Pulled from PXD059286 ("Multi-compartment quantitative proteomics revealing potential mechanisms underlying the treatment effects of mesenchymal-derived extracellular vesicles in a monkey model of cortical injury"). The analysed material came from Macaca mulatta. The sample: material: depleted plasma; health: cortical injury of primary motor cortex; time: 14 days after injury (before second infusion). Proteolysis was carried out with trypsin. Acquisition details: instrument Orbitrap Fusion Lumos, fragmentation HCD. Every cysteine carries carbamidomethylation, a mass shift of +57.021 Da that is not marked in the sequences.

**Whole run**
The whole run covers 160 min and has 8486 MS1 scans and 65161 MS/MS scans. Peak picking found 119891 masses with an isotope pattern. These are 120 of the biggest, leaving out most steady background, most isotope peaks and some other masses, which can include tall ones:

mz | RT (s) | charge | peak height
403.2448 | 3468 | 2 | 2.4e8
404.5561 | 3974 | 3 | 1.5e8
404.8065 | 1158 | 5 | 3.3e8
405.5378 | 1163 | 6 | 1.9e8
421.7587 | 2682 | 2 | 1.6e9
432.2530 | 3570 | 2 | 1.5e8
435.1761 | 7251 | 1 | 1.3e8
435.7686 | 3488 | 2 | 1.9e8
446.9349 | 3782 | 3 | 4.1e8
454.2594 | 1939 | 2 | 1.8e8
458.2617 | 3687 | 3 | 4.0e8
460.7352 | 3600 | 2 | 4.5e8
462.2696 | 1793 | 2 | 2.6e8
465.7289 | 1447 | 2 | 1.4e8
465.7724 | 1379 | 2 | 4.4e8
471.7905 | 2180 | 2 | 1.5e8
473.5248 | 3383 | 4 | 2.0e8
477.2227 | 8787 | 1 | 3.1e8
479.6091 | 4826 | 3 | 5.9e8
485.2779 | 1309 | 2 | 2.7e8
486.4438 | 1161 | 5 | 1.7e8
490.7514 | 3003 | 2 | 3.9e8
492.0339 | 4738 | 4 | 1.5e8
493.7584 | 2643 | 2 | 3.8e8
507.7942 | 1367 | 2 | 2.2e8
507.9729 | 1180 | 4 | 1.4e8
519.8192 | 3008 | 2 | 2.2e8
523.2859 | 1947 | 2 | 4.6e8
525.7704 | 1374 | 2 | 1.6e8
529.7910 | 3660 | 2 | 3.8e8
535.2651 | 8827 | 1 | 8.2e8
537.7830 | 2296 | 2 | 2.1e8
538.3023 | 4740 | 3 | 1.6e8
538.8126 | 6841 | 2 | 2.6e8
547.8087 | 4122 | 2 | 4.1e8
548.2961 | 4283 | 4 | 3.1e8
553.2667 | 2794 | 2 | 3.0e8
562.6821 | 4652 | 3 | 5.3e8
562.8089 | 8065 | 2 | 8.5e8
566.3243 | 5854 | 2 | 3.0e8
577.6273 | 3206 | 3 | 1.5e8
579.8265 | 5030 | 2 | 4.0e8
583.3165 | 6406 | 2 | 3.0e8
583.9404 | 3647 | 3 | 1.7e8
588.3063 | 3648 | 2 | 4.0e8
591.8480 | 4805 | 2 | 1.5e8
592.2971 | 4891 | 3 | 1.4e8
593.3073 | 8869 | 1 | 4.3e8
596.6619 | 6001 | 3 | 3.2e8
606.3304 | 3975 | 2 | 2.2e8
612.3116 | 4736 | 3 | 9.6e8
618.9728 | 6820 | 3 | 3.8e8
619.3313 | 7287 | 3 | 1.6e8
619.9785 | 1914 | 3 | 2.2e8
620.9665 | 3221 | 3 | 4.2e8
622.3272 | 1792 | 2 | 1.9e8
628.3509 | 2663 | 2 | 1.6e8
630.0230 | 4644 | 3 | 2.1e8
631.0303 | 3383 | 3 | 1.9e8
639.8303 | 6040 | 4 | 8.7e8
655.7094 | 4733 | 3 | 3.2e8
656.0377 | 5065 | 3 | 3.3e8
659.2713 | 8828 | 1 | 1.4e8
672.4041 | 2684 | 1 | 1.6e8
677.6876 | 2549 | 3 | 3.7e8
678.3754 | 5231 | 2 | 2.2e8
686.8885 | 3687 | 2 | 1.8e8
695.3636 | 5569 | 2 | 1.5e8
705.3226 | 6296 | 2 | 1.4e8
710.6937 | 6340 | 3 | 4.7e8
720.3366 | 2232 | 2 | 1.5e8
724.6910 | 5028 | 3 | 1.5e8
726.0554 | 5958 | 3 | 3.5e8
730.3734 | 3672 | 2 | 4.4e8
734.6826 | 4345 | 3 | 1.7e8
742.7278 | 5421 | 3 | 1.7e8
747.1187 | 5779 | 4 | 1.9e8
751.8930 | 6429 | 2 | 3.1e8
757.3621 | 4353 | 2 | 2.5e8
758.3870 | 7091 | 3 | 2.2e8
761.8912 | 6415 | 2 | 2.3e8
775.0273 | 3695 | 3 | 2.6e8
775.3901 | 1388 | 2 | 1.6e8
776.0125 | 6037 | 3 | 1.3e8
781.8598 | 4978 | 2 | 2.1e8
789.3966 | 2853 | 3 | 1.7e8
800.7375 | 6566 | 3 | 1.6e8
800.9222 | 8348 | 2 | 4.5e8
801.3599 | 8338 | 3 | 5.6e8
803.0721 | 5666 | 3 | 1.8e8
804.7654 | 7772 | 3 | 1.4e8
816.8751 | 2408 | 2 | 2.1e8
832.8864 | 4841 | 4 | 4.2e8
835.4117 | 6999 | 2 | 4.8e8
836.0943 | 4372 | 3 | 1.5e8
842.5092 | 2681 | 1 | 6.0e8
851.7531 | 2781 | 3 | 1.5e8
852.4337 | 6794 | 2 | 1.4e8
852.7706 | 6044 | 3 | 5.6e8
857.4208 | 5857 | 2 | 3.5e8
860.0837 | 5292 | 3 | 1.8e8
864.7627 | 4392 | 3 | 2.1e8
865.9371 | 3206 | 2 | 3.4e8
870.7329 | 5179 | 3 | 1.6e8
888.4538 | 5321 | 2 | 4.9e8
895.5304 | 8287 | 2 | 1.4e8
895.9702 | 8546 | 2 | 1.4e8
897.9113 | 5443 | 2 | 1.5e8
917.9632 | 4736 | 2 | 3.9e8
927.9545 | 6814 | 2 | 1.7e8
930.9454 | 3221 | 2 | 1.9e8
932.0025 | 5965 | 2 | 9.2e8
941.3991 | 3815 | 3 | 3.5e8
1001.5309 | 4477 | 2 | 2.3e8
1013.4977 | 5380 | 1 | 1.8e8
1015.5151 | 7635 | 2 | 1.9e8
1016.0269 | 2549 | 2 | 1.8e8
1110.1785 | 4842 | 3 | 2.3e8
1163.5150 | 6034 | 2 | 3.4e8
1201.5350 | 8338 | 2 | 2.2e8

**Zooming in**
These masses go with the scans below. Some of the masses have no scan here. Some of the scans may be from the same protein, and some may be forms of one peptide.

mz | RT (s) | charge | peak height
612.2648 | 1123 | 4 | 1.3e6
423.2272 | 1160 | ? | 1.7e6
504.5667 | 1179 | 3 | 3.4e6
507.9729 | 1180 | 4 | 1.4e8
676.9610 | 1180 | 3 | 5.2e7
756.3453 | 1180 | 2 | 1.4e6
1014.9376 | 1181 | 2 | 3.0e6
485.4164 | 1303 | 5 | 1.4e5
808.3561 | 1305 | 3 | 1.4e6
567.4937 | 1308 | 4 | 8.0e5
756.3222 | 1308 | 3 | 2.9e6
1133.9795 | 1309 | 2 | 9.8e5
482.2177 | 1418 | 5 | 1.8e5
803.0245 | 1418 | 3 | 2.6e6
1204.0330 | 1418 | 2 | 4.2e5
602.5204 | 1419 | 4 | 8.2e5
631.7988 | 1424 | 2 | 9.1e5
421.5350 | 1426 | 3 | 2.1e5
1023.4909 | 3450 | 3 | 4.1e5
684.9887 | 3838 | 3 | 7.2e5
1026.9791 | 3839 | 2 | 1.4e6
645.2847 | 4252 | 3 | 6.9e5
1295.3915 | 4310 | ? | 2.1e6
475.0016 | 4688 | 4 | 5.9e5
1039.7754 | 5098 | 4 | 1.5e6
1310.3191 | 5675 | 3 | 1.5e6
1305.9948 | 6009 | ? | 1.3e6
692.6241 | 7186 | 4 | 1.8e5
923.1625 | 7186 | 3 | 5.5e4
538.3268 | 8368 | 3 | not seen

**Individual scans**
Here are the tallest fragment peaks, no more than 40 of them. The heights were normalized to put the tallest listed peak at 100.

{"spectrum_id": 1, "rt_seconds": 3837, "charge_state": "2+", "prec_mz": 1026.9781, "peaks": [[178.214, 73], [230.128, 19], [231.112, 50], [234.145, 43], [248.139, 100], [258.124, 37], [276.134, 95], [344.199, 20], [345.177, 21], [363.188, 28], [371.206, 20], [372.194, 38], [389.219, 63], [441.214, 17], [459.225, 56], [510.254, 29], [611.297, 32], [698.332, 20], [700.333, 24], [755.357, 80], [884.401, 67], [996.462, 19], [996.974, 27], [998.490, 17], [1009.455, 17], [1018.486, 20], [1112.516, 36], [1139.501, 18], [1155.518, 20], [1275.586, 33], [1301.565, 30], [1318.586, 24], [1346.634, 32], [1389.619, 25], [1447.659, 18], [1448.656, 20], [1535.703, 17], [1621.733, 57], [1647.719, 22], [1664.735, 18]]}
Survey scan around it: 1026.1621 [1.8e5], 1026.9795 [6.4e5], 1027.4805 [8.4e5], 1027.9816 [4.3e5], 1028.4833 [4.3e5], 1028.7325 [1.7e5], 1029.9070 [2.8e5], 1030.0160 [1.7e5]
Interpreted peaks:
* 234.145 = y2
* 363.188 = y3
* 510.254 = y4
* 611.297 = y5
* 698.332 = y6
* 755.357 = y7
* 884.401 = y8
* 1155.518 = y10
* 1318.586 = y11
* 1389.619 = y12
* 1664.735 = y15
* 276.134 = b2
* 389.219 = b3
* 345.177 = y3-18
* 1301.565 = y11-17
* 1647.719 = y15-17
* 258.124 = b2-18
* 371.206 = b3-18
* 372.194 = b3-17
* 459.225 = b4-17
* 248.139 = a2
Suggested sequence: QFISSTAYNR(+0.98)EGSTFESK
Estimated confidence: 0.90
Protein: Fibrinogen alpha chain (FGA, F6UZ60)

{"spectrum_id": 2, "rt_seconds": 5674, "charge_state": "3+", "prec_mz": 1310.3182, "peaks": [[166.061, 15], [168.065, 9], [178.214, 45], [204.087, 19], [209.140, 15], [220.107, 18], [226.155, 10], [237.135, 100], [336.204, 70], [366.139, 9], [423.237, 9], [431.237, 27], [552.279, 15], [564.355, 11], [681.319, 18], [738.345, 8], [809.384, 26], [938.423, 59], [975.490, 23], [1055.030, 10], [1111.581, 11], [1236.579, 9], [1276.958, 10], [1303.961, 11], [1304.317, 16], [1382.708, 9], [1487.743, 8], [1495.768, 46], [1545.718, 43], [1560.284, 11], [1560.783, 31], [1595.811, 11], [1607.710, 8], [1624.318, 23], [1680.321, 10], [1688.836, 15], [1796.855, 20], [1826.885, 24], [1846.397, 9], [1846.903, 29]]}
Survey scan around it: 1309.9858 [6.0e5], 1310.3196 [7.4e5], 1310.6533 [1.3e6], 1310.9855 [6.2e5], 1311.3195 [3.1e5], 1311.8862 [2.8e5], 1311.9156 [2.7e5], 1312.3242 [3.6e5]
Interpreted peaks:
* 431.237 = y4
* 975.490 = y9
* 1545.718 = y15
* 1826.885 = y18
* 1055.030 = y21^2+
* 1111.581 = y22^2+
* 1382.708 = y27^2+
* 1495.768 = y29^2+
* 1560.284 = y30^2+
* 1595.811 = y31^2+
* 1624.318 = y32^2+
* 1688.836 = y33^2+
* 1796.855 = y35^2+
* 1846.397 = y36^2+
* 1276.958 = y37^3+
* 237.135 = b2
* 336.204 = b3
* 423.237 = b4
* 552.279 = b5
* 681.319 = b6
* 738.345 = b7
* 809.384 = b8
* 938.423 = b9
* 1607.710 = b15
* 1680.321 = y33-17^2+
* 209.140 = a2
* 1303.961 = precursor-18^3+
* 1304.317 = precursor-17^3+
* 226.155 = PK internal
* 1560.783 = y30^2+ 13C
* 1846.903 = y36^2+ 13C
Suggested sequence: VHVSEEGAEPEAMLQVLGPKPALPAGTEDTAKEDAANR isolated at M+1
Estimated confidence: 0.90
Protein: Gelsolin (GSN, F7HP21)

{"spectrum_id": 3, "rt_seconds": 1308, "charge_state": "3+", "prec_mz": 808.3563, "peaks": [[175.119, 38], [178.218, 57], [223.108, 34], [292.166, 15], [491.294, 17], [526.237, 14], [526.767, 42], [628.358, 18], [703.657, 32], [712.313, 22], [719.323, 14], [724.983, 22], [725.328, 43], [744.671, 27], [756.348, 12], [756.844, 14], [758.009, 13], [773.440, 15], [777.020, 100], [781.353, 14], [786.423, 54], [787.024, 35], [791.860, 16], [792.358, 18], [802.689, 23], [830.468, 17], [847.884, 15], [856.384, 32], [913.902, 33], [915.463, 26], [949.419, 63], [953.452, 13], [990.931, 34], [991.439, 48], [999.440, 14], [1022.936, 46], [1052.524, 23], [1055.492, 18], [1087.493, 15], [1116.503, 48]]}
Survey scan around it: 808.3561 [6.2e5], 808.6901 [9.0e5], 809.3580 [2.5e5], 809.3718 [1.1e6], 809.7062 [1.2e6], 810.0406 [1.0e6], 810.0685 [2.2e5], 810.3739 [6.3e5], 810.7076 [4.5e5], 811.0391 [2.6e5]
Interpreted peaks:
* 175.119 = y1
* 491.294 = y4
* 628.358 = y5
* 786.423 = y7
* 915.463 = y8
* 1052.524 = y9
* 526.767 = y9^2+
* 756.348 = y14^2+
* 791.860 = y15^2+
* 856.384 = y16^2+
* 913.902 = y17^2+
* 949.419 = y18^2+
* 1022.936 = y19^2+
* 526.237 = b4
* 719.323 = y13-17^2+
* 990.931 = y19-64^2+
* 223.108 = a2
* 787.024 = precursor-64^3+
* 802.689 = precursor-17^3+
* 292.166 = YK internal
* 756.844 = y14^2+ 13C
* 792.358 = y15^2+ 13C
* 991.439 = y19-64^2+ 13C
Suggested sequence: SYKM(+15.99)ADEAGSEADHEGTHSTKR
Estimated confidence: 0.99
Protein: Fibrinogen alpha chain (FGA, F6UZ60)

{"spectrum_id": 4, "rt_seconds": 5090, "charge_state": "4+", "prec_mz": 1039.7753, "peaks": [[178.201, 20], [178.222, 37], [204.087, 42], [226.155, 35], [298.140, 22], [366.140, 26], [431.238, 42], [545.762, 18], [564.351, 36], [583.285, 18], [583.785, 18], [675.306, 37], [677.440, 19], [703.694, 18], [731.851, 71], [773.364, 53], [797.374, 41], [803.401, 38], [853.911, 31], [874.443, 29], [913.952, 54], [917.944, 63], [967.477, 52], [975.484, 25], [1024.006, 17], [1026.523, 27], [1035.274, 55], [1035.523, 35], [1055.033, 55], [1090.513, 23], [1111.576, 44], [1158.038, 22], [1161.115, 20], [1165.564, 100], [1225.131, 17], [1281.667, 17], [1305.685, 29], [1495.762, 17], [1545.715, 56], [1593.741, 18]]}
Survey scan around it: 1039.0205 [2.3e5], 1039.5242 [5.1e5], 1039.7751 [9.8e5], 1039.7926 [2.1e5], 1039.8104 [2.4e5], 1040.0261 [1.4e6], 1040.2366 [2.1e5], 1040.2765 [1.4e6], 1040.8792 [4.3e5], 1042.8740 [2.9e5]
Interpreted peaks:
* 431.238 = y4
* 675.306 = y6
* 803.401 = y7
* 874.443 = y8
* 975.484 = y9
* 1090.513 = y10
* 545.762 = y10^2+
* 1545.715 = y15
* 773.364 = y15^2+
* 913.952 = y18^2+
* 1026.523 = y20^2+
* 1055.033 = y21^2+
* 703.694 = y21^3+
* 1111.576 = y22^2+
* 1161.115 = y23^2+
* 1225.131 = y24^2+
* 1281.667 = y25^2+
* 1495.762 = y29^2+
* 1165.564 = b11
* 583.285 = b11^2+
* 731.851 = b14^2+
* 1593.741 = b15
* 797.374 = b15^2+
* 853.911 = b16^2+
* 917.944 = b17^2+
* 967.477 = b18^2+
* 1024.006 = b19^2+
* 1305.685 = b25^2+
* 1035.274 = precursor-17^4+
* 226.155 = PK internal
* 298.140 = AEP internal
* 583.785 = b11^2+ 13C
* 1035.523 = precursor-17^4+ 13C
Suggested sequence: ARVHVSEEGAEPEAMLQVLGPKPALPAGTEDTAKEDAANR isolated at M+1
Estimated confidence: 0.90
Protein: Gelsolin (GSN, F7HP21)

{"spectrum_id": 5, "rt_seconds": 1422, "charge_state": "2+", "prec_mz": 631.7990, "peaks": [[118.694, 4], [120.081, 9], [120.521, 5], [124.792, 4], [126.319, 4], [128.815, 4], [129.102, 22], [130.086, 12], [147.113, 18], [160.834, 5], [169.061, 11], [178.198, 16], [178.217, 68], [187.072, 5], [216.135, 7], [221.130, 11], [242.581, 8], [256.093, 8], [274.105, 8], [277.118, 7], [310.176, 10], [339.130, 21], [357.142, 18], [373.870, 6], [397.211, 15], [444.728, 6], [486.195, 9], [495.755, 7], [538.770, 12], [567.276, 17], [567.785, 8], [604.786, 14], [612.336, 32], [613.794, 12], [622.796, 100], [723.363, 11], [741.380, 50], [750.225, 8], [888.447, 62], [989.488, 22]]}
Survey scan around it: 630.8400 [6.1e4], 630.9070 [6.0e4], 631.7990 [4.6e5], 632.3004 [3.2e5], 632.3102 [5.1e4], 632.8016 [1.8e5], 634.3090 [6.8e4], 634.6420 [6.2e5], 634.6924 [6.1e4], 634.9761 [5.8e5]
Interpreted peaks:
* 147.113 = y1
* 310.176 = y2
* 397.211 = y3
* 612.336 = y5
* 741.380 = y6
* 888.447 = y7
* 444.728 = y7^2+
* 989.488 = y8
* 538.770 = y9^2+
* 567.276 = y10^2+
* 187.072 = b2
* 274.105 = b3
* 129.102 = y1-18
* 130.086 = y1-17
* 723.363 = y6-18
* 169.061 = b2-18
* 256.093 = b3-18
* 357.142 = b4-18
* 622.796 = precursor-18^2+
* 216.135 = SK internal
* 277.118 = FE internal
* 120.081 = imm. F
Suggested sequence: EGSTFESKSYK
Estimated confidence: 0.99
Protein: Fibrinogen alpha chain (FGA, F6UZ60)

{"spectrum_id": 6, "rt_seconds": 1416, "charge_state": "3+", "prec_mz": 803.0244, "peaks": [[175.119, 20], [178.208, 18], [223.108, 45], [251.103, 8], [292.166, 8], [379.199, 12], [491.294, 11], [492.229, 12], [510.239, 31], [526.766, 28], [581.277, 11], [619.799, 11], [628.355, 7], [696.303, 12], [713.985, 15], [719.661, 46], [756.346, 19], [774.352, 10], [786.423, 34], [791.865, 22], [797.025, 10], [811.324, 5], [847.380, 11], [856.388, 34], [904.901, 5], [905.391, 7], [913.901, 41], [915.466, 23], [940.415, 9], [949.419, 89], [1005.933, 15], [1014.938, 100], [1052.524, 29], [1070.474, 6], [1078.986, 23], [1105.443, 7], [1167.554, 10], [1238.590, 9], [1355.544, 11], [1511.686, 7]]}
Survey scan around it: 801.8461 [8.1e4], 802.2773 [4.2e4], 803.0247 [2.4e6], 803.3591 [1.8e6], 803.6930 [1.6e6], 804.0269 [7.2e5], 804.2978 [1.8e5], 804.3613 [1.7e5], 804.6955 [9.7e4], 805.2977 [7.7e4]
Against scan 3, this peptide measures about 16.00 Da lighter. Shared peaks include that scan's y8, y9, y9^2+, y14^2+, y15^2+, y16^2+, y17^2+ and y18^2+. Moved by the same mass, divided by the ion's charge: scan 3's b4 to 510.239, y19^2+ to 1014.938.
Interpreted peaks:
* 175.119 = y1
* 491.294 = y4
* 628.355 = y5
* 786.423 = y7
* 915.466 = y8
* 1052.524 = y9
* 526.766 = y9^2+
* 1167.554 = y10
* 1238.590 = y11
* 619.799 = y11^2+
* 1511.686 = y14
* 756.346 = y14^2+
* 791.865 = y15^2+
* 856.388 = y16^2+
* 913.901 = y17^2+
* 949.419 = y18^2+
* 1014.938 = y19^2+
* 1078.986 = y20^2+
* 719.661 = y20^3+
* 251.103 = b2
* 379.199 = b3
* 510.239 = b4
* 581.277 = b5
* 696.303 = b6
* 1355.544 = b13
* 811.324 = b15^2+
* 847.380 = y16-18^2+
* 904.901 = y17-18^2+
* 905.391 = y17-17^2+
* 940.415 = y18-18^2+
* 1005.933 = y19-18^2+
* 1070.474 = y20-17^2+
* 492.229 = b4-18
* 223.108 = a2
* 797.025 = precursor-18^3+
* 292.166 = YK internal
Suggested sequence: SYKMADEAGSEADHEGTHSTKR
Estimated confidence: 0.99
Protein: Fibrinogen alpha chain (FGA, F6UZ60)

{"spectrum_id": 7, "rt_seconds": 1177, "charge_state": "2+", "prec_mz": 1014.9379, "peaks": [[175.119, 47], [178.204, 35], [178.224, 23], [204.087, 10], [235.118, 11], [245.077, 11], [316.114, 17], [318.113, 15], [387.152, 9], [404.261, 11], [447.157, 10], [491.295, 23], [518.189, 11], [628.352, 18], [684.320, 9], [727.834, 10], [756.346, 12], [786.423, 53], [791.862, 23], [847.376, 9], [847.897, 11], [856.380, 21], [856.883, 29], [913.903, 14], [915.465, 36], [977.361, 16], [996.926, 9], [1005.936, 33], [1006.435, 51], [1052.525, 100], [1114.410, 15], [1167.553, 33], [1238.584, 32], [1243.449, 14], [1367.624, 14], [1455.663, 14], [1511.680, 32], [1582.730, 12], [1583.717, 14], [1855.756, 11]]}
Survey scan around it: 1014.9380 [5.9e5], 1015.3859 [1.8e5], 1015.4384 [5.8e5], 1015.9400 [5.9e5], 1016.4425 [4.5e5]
Against scan 6, this peptide measures about 378.19 Da lighter. The peaks in common include that scan's y9, y10, y11, y14, y14^2+, y15^2+, y16^2+ and y17^2+. Moved by the same mass: scan 6's b6 to 318.113 (b3 here), b13 to 977.361 (b10 here).
Interpreted peaks:
* 175.119 = y1
* 404.261 = y3
* 491.295 = y4
* 628.352 = y5
* 786.423 = y7
* 915.465 = y8
* 1052.525 = y9
* 1167.553 = y10
* 1238.584 = y11
* 1367.624 = y12
* 684.320 = y12^2+
* 727.834 = y13^2+
* 1511.680 = y14
* 756.346 = y14^2+
* 1582.730 = y15
* 791.862 = y15^2+
* 856.380 = y16^2+
* 913.903 = y17^2+
* 318.113 = b3
* 447.157 = b4
* 518.189 = b5
* 977.361 = b10
* 1114.410 = b11
* 1243.449 = b12
* 847.376 = y16-18^2+
* 1005.936 = precursor-18^2+
* 1006.435 = precursor-17^2+
* 245.077 = DE internal
* 316.114 = ADE internal
* 387.152 = ADEA internal
* 856.883 = y16^2+ 13C
Suggested sequence: MADEAGSEADHEGTHSTKR
Estimated confidence: 0.99
Protein: Fibrinogen alpha chain (FGA, F6UZ60)

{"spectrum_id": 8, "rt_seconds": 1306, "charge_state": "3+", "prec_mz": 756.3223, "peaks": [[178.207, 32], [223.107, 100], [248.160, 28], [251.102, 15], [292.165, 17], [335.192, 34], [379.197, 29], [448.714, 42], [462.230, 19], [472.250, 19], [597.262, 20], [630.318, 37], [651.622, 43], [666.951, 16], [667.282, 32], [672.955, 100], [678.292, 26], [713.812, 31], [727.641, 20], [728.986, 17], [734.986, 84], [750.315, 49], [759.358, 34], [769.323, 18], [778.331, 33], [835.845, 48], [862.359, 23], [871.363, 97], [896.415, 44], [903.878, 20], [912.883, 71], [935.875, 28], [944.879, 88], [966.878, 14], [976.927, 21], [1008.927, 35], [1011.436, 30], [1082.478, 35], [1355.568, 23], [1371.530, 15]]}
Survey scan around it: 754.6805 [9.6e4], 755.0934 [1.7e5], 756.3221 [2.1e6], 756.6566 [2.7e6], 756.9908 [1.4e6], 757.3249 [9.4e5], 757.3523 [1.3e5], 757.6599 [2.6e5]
Against scan 3, the neutral mass is about 156.10 Da lighter. Moved by the same mass: scan 3's y4 to 335.192 (y3 here), y5 to 472.250 (y4 here), y7 to 630.318 (y6 here), y8 to 759.358 (y7 here), y9 to 896.415 (y8 here).
Interpreted peaks:
* 248.160 = y2
* 335.192 = y3
* 472.250 = y4
* 630.318 = y6
* 759.358 = y7
* 896.415 = y8
* 448.714 = y8^2+
* 1011.436 = y9
* 1082.478 = y10
* 1355.568 = y13
* 678.292 = y13^2+
* 713.812 = y14^2+
* 778.331 = y15^2+
* 835.845 = y16^2+
* 871.363 = y17^2+
* 944.879 = y18^2+
* 1008.927 = y19^2+
* 672.955 = y19^3+
* 251.102 = b2
* 379.197 = b3
* 597.262 = b5
* 1371.530 = b13
* 966.878 = b18^2+
* 769.323 = y15-18^2+
* 862.359 = y17-18^2+
* 912.883 = y18-64^2+
* 935.875 = y18-18^2+
* 976.927 = y19-64^2+
* 462.230 = b4-64
* 223.107 = a2
* 734.986 = precursor-64^3+
* 750.315 = precursor-18^3+
* 292.165 = YK internal
Suggested sequence: SYKM(+15.99)ADEAGSEADHEGTHSTK
Estimated confidence: 0.99
Protein: Fibrinogen alpha chain (FGA, F6UZ60)

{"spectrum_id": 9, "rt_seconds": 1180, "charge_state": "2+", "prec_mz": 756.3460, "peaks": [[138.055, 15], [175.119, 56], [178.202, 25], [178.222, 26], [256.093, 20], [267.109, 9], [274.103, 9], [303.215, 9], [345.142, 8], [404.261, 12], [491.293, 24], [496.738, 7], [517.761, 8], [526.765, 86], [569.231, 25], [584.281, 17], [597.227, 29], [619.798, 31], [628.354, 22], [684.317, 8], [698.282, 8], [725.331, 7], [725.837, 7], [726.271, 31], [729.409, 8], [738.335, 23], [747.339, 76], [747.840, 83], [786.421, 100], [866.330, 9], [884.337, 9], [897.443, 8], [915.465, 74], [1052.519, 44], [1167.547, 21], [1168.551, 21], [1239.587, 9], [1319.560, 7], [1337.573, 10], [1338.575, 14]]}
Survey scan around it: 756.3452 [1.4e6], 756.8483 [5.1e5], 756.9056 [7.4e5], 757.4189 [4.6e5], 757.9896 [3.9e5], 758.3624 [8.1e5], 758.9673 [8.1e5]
Against scan 7, this peptide measures about 517.18 Da lighter. The two peak together, so the shorter may have broken off the longer in the ion source. The peaks in common include that scan's y3, y4, y5, y7, y8, y9, y10 and y12^2+. Shifted by that mass: that scan's b11 to 597.227 (b6 here), b12 to 726.271 (b7 here).
Interpreted peaks:
* 175.119 = y1
* 303.215 = y2
* 404.261 = y3
* 491.293 = y4
* 628.354 = y5
* 729.409 = y6
* 786.421 = y7
* 915.465 = y8
* 1052.519 = y9
* 526.765 = y9^2+
* 1167.547 = y10
* 584.281 = y10^2+
* 619.798 = y11^2+
* 684.317 = y12^2+
* 274.103 = b3
* 345.142 = b4
* 597.227 = b6
* 726.271 = b7
* 884.337 = b9
* 1337.573 = b13
* 897.443 = y8-18
* 517.761 = y9-18^2+
* 256.093 = b3-18
* 866.330 = b9-18
* 1319.560 = b13-18
* 569.231 = a6
* 747.339 = precursor-18^2+
* 747.840 = precursor-17^2+
* 267.109 = HE internal
* 1168.551 = y10 13C
* 1338.575 = b13 13C
Suggested sequence: GSEADHEGTHSTKR
Estimated confidence: 0.99
Protein: Fibrinogen alpha chain (FGA, F6UZ60)

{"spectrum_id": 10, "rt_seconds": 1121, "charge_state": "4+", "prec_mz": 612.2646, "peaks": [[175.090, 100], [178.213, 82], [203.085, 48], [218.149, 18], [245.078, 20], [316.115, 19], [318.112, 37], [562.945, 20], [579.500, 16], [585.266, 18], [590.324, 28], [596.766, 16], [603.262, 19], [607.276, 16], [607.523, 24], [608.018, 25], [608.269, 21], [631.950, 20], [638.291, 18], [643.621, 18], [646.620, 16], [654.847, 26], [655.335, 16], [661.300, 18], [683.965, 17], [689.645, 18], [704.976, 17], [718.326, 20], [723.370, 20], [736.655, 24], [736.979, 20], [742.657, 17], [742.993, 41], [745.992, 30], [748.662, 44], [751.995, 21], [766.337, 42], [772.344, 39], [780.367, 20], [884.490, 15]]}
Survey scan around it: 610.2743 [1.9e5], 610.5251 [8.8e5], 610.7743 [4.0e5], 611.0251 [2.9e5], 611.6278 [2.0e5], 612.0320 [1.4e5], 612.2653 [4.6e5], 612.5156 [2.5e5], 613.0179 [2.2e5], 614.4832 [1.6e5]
Interpreted peaks:
* 218.149 = y2
* 884.490 = y8
* 590.324 = y11^2+
* 654.847 = y12^2+
* 723.370 = y13^2+
* 643.621 = y18^3+
* 748.662 = y21^3+
* 772.344 = y22^3+
* 203.085 = b2
* 318.112 = b3
* 175.090 = a2
* 608.018 = precursor-17^4+
* 316.115 = ADE internal
* 608.269 = precursor-17^4+ 13C
Suggested sequence: MADEAGSEADHEGTHSTKRGHAK plus an aluminium ion in place of three protons (+23.958 Da), site not determined
Estimated confidence: 0.40
Protein: Fibrinogen alpha chain (FGA, F6UZ60), if the peptide is right

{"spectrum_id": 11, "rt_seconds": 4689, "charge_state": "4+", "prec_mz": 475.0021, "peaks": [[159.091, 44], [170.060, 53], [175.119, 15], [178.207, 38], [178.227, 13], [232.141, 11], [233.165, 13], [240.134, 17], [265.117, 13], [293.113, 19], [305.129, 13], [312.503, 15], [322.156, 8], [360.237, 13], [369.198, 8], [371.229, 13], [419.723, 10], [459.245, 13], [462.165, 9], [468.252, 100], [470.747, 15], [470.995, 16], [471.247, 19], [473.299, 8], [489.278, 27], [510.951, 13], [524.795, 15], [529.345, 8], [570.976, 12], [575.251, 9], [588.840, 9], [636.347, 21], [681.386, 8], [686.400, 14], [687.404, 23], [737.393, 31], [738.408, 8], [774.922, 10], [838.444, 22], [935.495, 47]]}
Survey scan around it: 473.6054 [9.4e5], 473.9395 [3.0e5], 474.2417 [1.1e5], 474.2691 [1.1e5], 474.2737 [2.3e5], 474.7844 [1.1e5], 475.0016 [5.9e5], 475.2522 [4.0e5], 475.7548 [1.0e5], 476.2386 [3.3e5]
Interpreted peaks:
* 175.119 = y1
* 232.141 = y2
* 360.237 = y3
* 489.278 = y4
* 636.347 = y5
* 737.393 = y6
* 369.198 = y6^2+
* 838.444 = y7
* 419.723 = y7^2+
* 935.495 = y8
* 468.252 = y8^2+
* 312.503 = y8^3+
* 524.795 = y9^2+
* 588.840 = y10^2+
* 570.976 = y14^3+
* 459.245 = y8-18^2+
* 322.156 = a2
* 470.747 = precursor-17^4+
* 265.117 = YE-28 internal
* 293.113 = YE internal
* 371.229 = IEK internal
* 159.091 = imm. W
* 470.995 = precursor-17^4+ 13C
* 471.247 = precursor-17^4+ 13C2
Suggested sequence: WYEIEKIPTTFEKGR
Estimated confidence: 0.99
Protein: Apolipoprotein D (APOD, F7FST1)

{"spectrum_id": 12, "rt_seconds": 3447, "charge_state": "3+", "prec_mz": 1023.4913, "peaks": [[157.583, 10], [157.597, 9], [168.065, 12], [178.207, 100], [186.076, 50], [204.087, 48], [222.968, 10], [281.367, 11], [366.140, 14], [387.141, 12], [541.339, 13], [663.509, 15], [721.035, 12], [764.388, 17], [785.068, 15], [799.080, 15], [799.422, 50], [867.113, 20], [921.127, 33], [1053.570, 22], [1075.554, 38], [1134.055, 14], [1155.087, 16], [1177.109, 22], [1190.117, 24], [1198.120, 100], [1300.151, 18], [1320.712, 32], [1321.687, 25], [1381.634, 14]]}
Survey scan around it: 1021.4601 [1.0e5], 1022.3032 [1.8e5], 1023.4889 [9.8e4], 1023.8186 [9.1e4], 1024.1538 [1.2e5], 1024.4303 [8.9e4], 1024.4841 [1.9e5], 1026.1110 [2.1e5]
Interpreted peaks: none
Suggested sequence: unassigned

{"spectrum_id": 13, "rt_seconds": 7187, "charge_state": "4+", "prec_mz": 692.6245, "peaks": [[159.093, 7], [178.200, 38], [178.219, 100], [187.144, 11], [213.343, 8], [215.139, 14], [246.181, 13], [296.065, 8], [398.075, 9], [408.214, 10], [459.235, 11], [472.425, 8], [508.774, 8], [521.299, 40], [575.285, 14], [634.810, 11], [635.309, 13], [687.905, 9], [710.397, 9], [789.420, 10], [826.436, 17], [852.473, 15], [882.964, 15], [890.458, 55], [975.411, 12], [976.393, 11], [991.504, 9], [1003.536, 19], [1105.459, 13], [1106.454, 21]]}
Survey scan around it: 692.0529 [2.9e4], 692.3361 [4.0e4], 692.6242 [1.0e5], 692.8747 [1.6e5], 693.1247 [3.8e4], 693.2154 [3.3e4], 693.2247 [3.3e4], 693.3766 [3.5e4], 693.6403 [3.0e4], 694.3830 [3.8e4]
Interpreted peaks:
* 246.181 = y2
* 789.420 = y7
* 890.458 = y8
* 1003.536 = y9
* 408.214 = b3
* 521.299 = b4
* 575.285 = b10^2+
* 826.436 = b14^2+
* 882.964 = b15^2+
* 459.235 = b8-18^2+
* 508.774 = b9-18^2+
Suggested sequence: NRHLPSETVDFLKNILTSNNIDVK
Estimated confidence: 0.90
Protein: Apolipoprotein D (APOD, F7FST1)

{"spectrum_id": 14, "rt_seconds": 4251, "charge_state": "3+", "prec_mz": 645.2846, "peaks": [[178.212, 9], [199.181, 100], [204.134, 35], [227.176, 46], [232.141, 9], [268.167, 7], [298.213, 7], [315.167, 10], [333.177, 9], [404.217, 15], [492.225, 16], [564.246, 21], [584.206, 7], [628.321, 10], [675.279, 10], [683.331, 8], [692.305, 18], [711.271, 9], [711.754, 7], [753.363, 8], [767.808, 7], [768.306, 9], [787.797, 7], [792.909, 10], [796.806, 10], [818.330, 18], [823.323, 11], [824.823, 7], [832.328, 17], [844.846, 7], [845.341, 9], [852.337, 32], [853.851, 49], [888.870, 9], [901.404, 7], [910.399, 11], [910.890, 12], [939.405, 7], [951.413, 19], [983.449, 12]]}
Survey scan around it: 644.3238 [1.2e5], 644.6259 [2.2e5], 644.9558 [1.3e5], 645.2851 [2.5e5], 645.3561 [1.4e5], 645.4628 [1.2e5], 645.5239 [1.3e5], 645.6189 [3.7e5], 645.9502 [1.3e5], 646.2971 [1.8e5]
Interpreted peaks: none
Suggested sequence: unknown

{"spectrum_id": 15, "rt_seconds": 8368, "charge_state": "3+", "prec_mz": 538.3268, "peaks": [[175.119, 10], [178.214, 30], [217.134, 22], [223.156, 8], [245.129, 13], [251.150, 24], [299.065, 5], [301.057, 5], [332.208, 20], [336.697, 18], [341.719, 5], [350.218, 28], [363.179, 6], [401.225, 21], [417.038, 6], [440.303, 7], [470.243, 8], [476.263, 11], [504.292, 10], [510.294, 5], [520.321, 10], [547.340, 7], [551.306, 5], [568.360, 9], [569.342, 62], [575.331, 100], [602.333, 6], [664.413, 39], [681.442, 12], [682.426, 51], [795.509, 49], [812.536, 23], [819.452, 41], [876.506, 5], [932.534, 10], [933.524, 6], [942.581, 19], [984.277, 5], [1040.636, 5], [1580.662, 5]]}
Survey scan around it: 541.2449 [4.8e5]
Interpreted peaks: none
Suggested sequence: no reliable match

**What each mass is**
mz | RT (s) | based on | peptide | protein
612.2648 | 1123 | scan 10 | MADEAGSEADHEGTHSTKRGHAK, carrying an aluminium ion in place of three protons (+23.958 Da) at an undetermined site (only a guess) | FGA, if the peptide is right
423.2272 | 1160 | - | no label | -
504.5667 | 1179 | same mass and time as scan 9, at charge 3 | GSEADHEGTHSTKR | FGA
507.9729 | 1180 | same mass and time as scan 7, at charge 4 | MADEAGSEADHEGTHSTKR | FGA
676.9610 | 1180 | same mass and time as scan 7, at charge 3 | MADEAGSEADHEGTHSTKR | FGA
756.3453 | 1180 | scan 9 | GSEADHEGTHSTKR | FGA
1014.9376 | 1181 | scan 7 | MADEAGSEADHEGTHSTKR | FGA
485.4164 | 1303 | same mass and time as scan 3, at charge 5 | SYKM(+15.99)ADEAGSEADHEGTHSTKR | FGA
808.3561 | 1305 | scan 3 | SYKM(+15.99)ADEAGSEADHEGTHSTKR | FGA
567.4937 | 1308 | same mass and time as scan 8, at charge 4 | SYKM(+15.99)ADEAGSEADHEGTHSTK | FGA
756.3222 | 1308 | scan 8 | SYKM(+15.99)ADEAGSEADHEGTHSTK | FGA
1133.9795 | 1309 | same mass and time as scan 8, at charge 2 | SYKM(+15.99)ADEAGSEADHEGTHSTK | FGA
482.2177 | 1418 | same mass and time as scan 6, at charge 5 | SYKMADEAGSEADHEGTHSTKR | FGA
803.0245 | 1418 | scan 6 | SYKMADEAGSEADHEGTHSTKR | FGA
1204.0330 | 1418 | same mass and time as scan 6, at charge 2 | SYKMADEAGSEADHEGTHSTKR | FGA
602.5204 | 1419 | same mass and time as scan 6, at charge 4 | SYKMADEAGSEADHEGTHSTKR | FGA
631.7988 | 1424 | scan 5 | EGSTFESKSYK | FGA
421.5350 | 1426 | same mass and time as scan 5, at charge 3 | EGSTFESKSYK | FGA
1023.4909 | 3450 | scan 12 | no label | -
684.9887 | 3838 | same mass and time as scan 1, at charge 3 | QFISSTAYNR(+0.98)EGSTFESK | FGA
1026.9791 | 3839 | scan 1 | QFISSTAYNR(+0.98)EGSTFESK | FGA
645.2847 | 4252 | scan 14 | no label | -
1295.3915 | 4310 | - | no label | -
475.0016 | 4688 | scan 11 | WYEIEKIPTTFEKGR | APOD
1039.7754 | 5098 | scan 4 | ARVHVSEEGAEPEAMLQVLGPKPALPAGTEDTAKEDAANR isolated at M+1 | GSN
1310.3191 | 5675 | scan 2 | VHVSEEGAEPEAMLQVLGPKPALPAGTEDTAKEDAANR isolated at M+1 | GSN
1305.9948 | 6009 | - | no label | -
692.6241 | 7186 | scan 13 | NRHLPSETVDFLKNILTSNNIDVK | APOD
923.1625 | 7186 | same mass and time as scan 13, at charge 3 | NRHLPSETVDFLKNILTSNNIDVK | APOD
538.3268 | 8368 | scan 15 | no label | -

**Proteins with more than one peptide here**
- Scans 1, 3, 5, 6, 7, 8 and 9: 6 peptides of Fibrinogen alpha chain (FGA, F6UZ60). These scans cover residues 644-683 of its 928 residues. Scan 10 may belong here too.
- Scans 2 and 4: 2 peptides of Gelsolin (GSN, F7HP21). These scans cover residues 283-322 of its 809 residues.
- Scans 11 and 13: 2 peptides of Apolipoprotein D (APOD, F7FST1). These scans cover residues 46-60 and 152-175 of its 189 residues.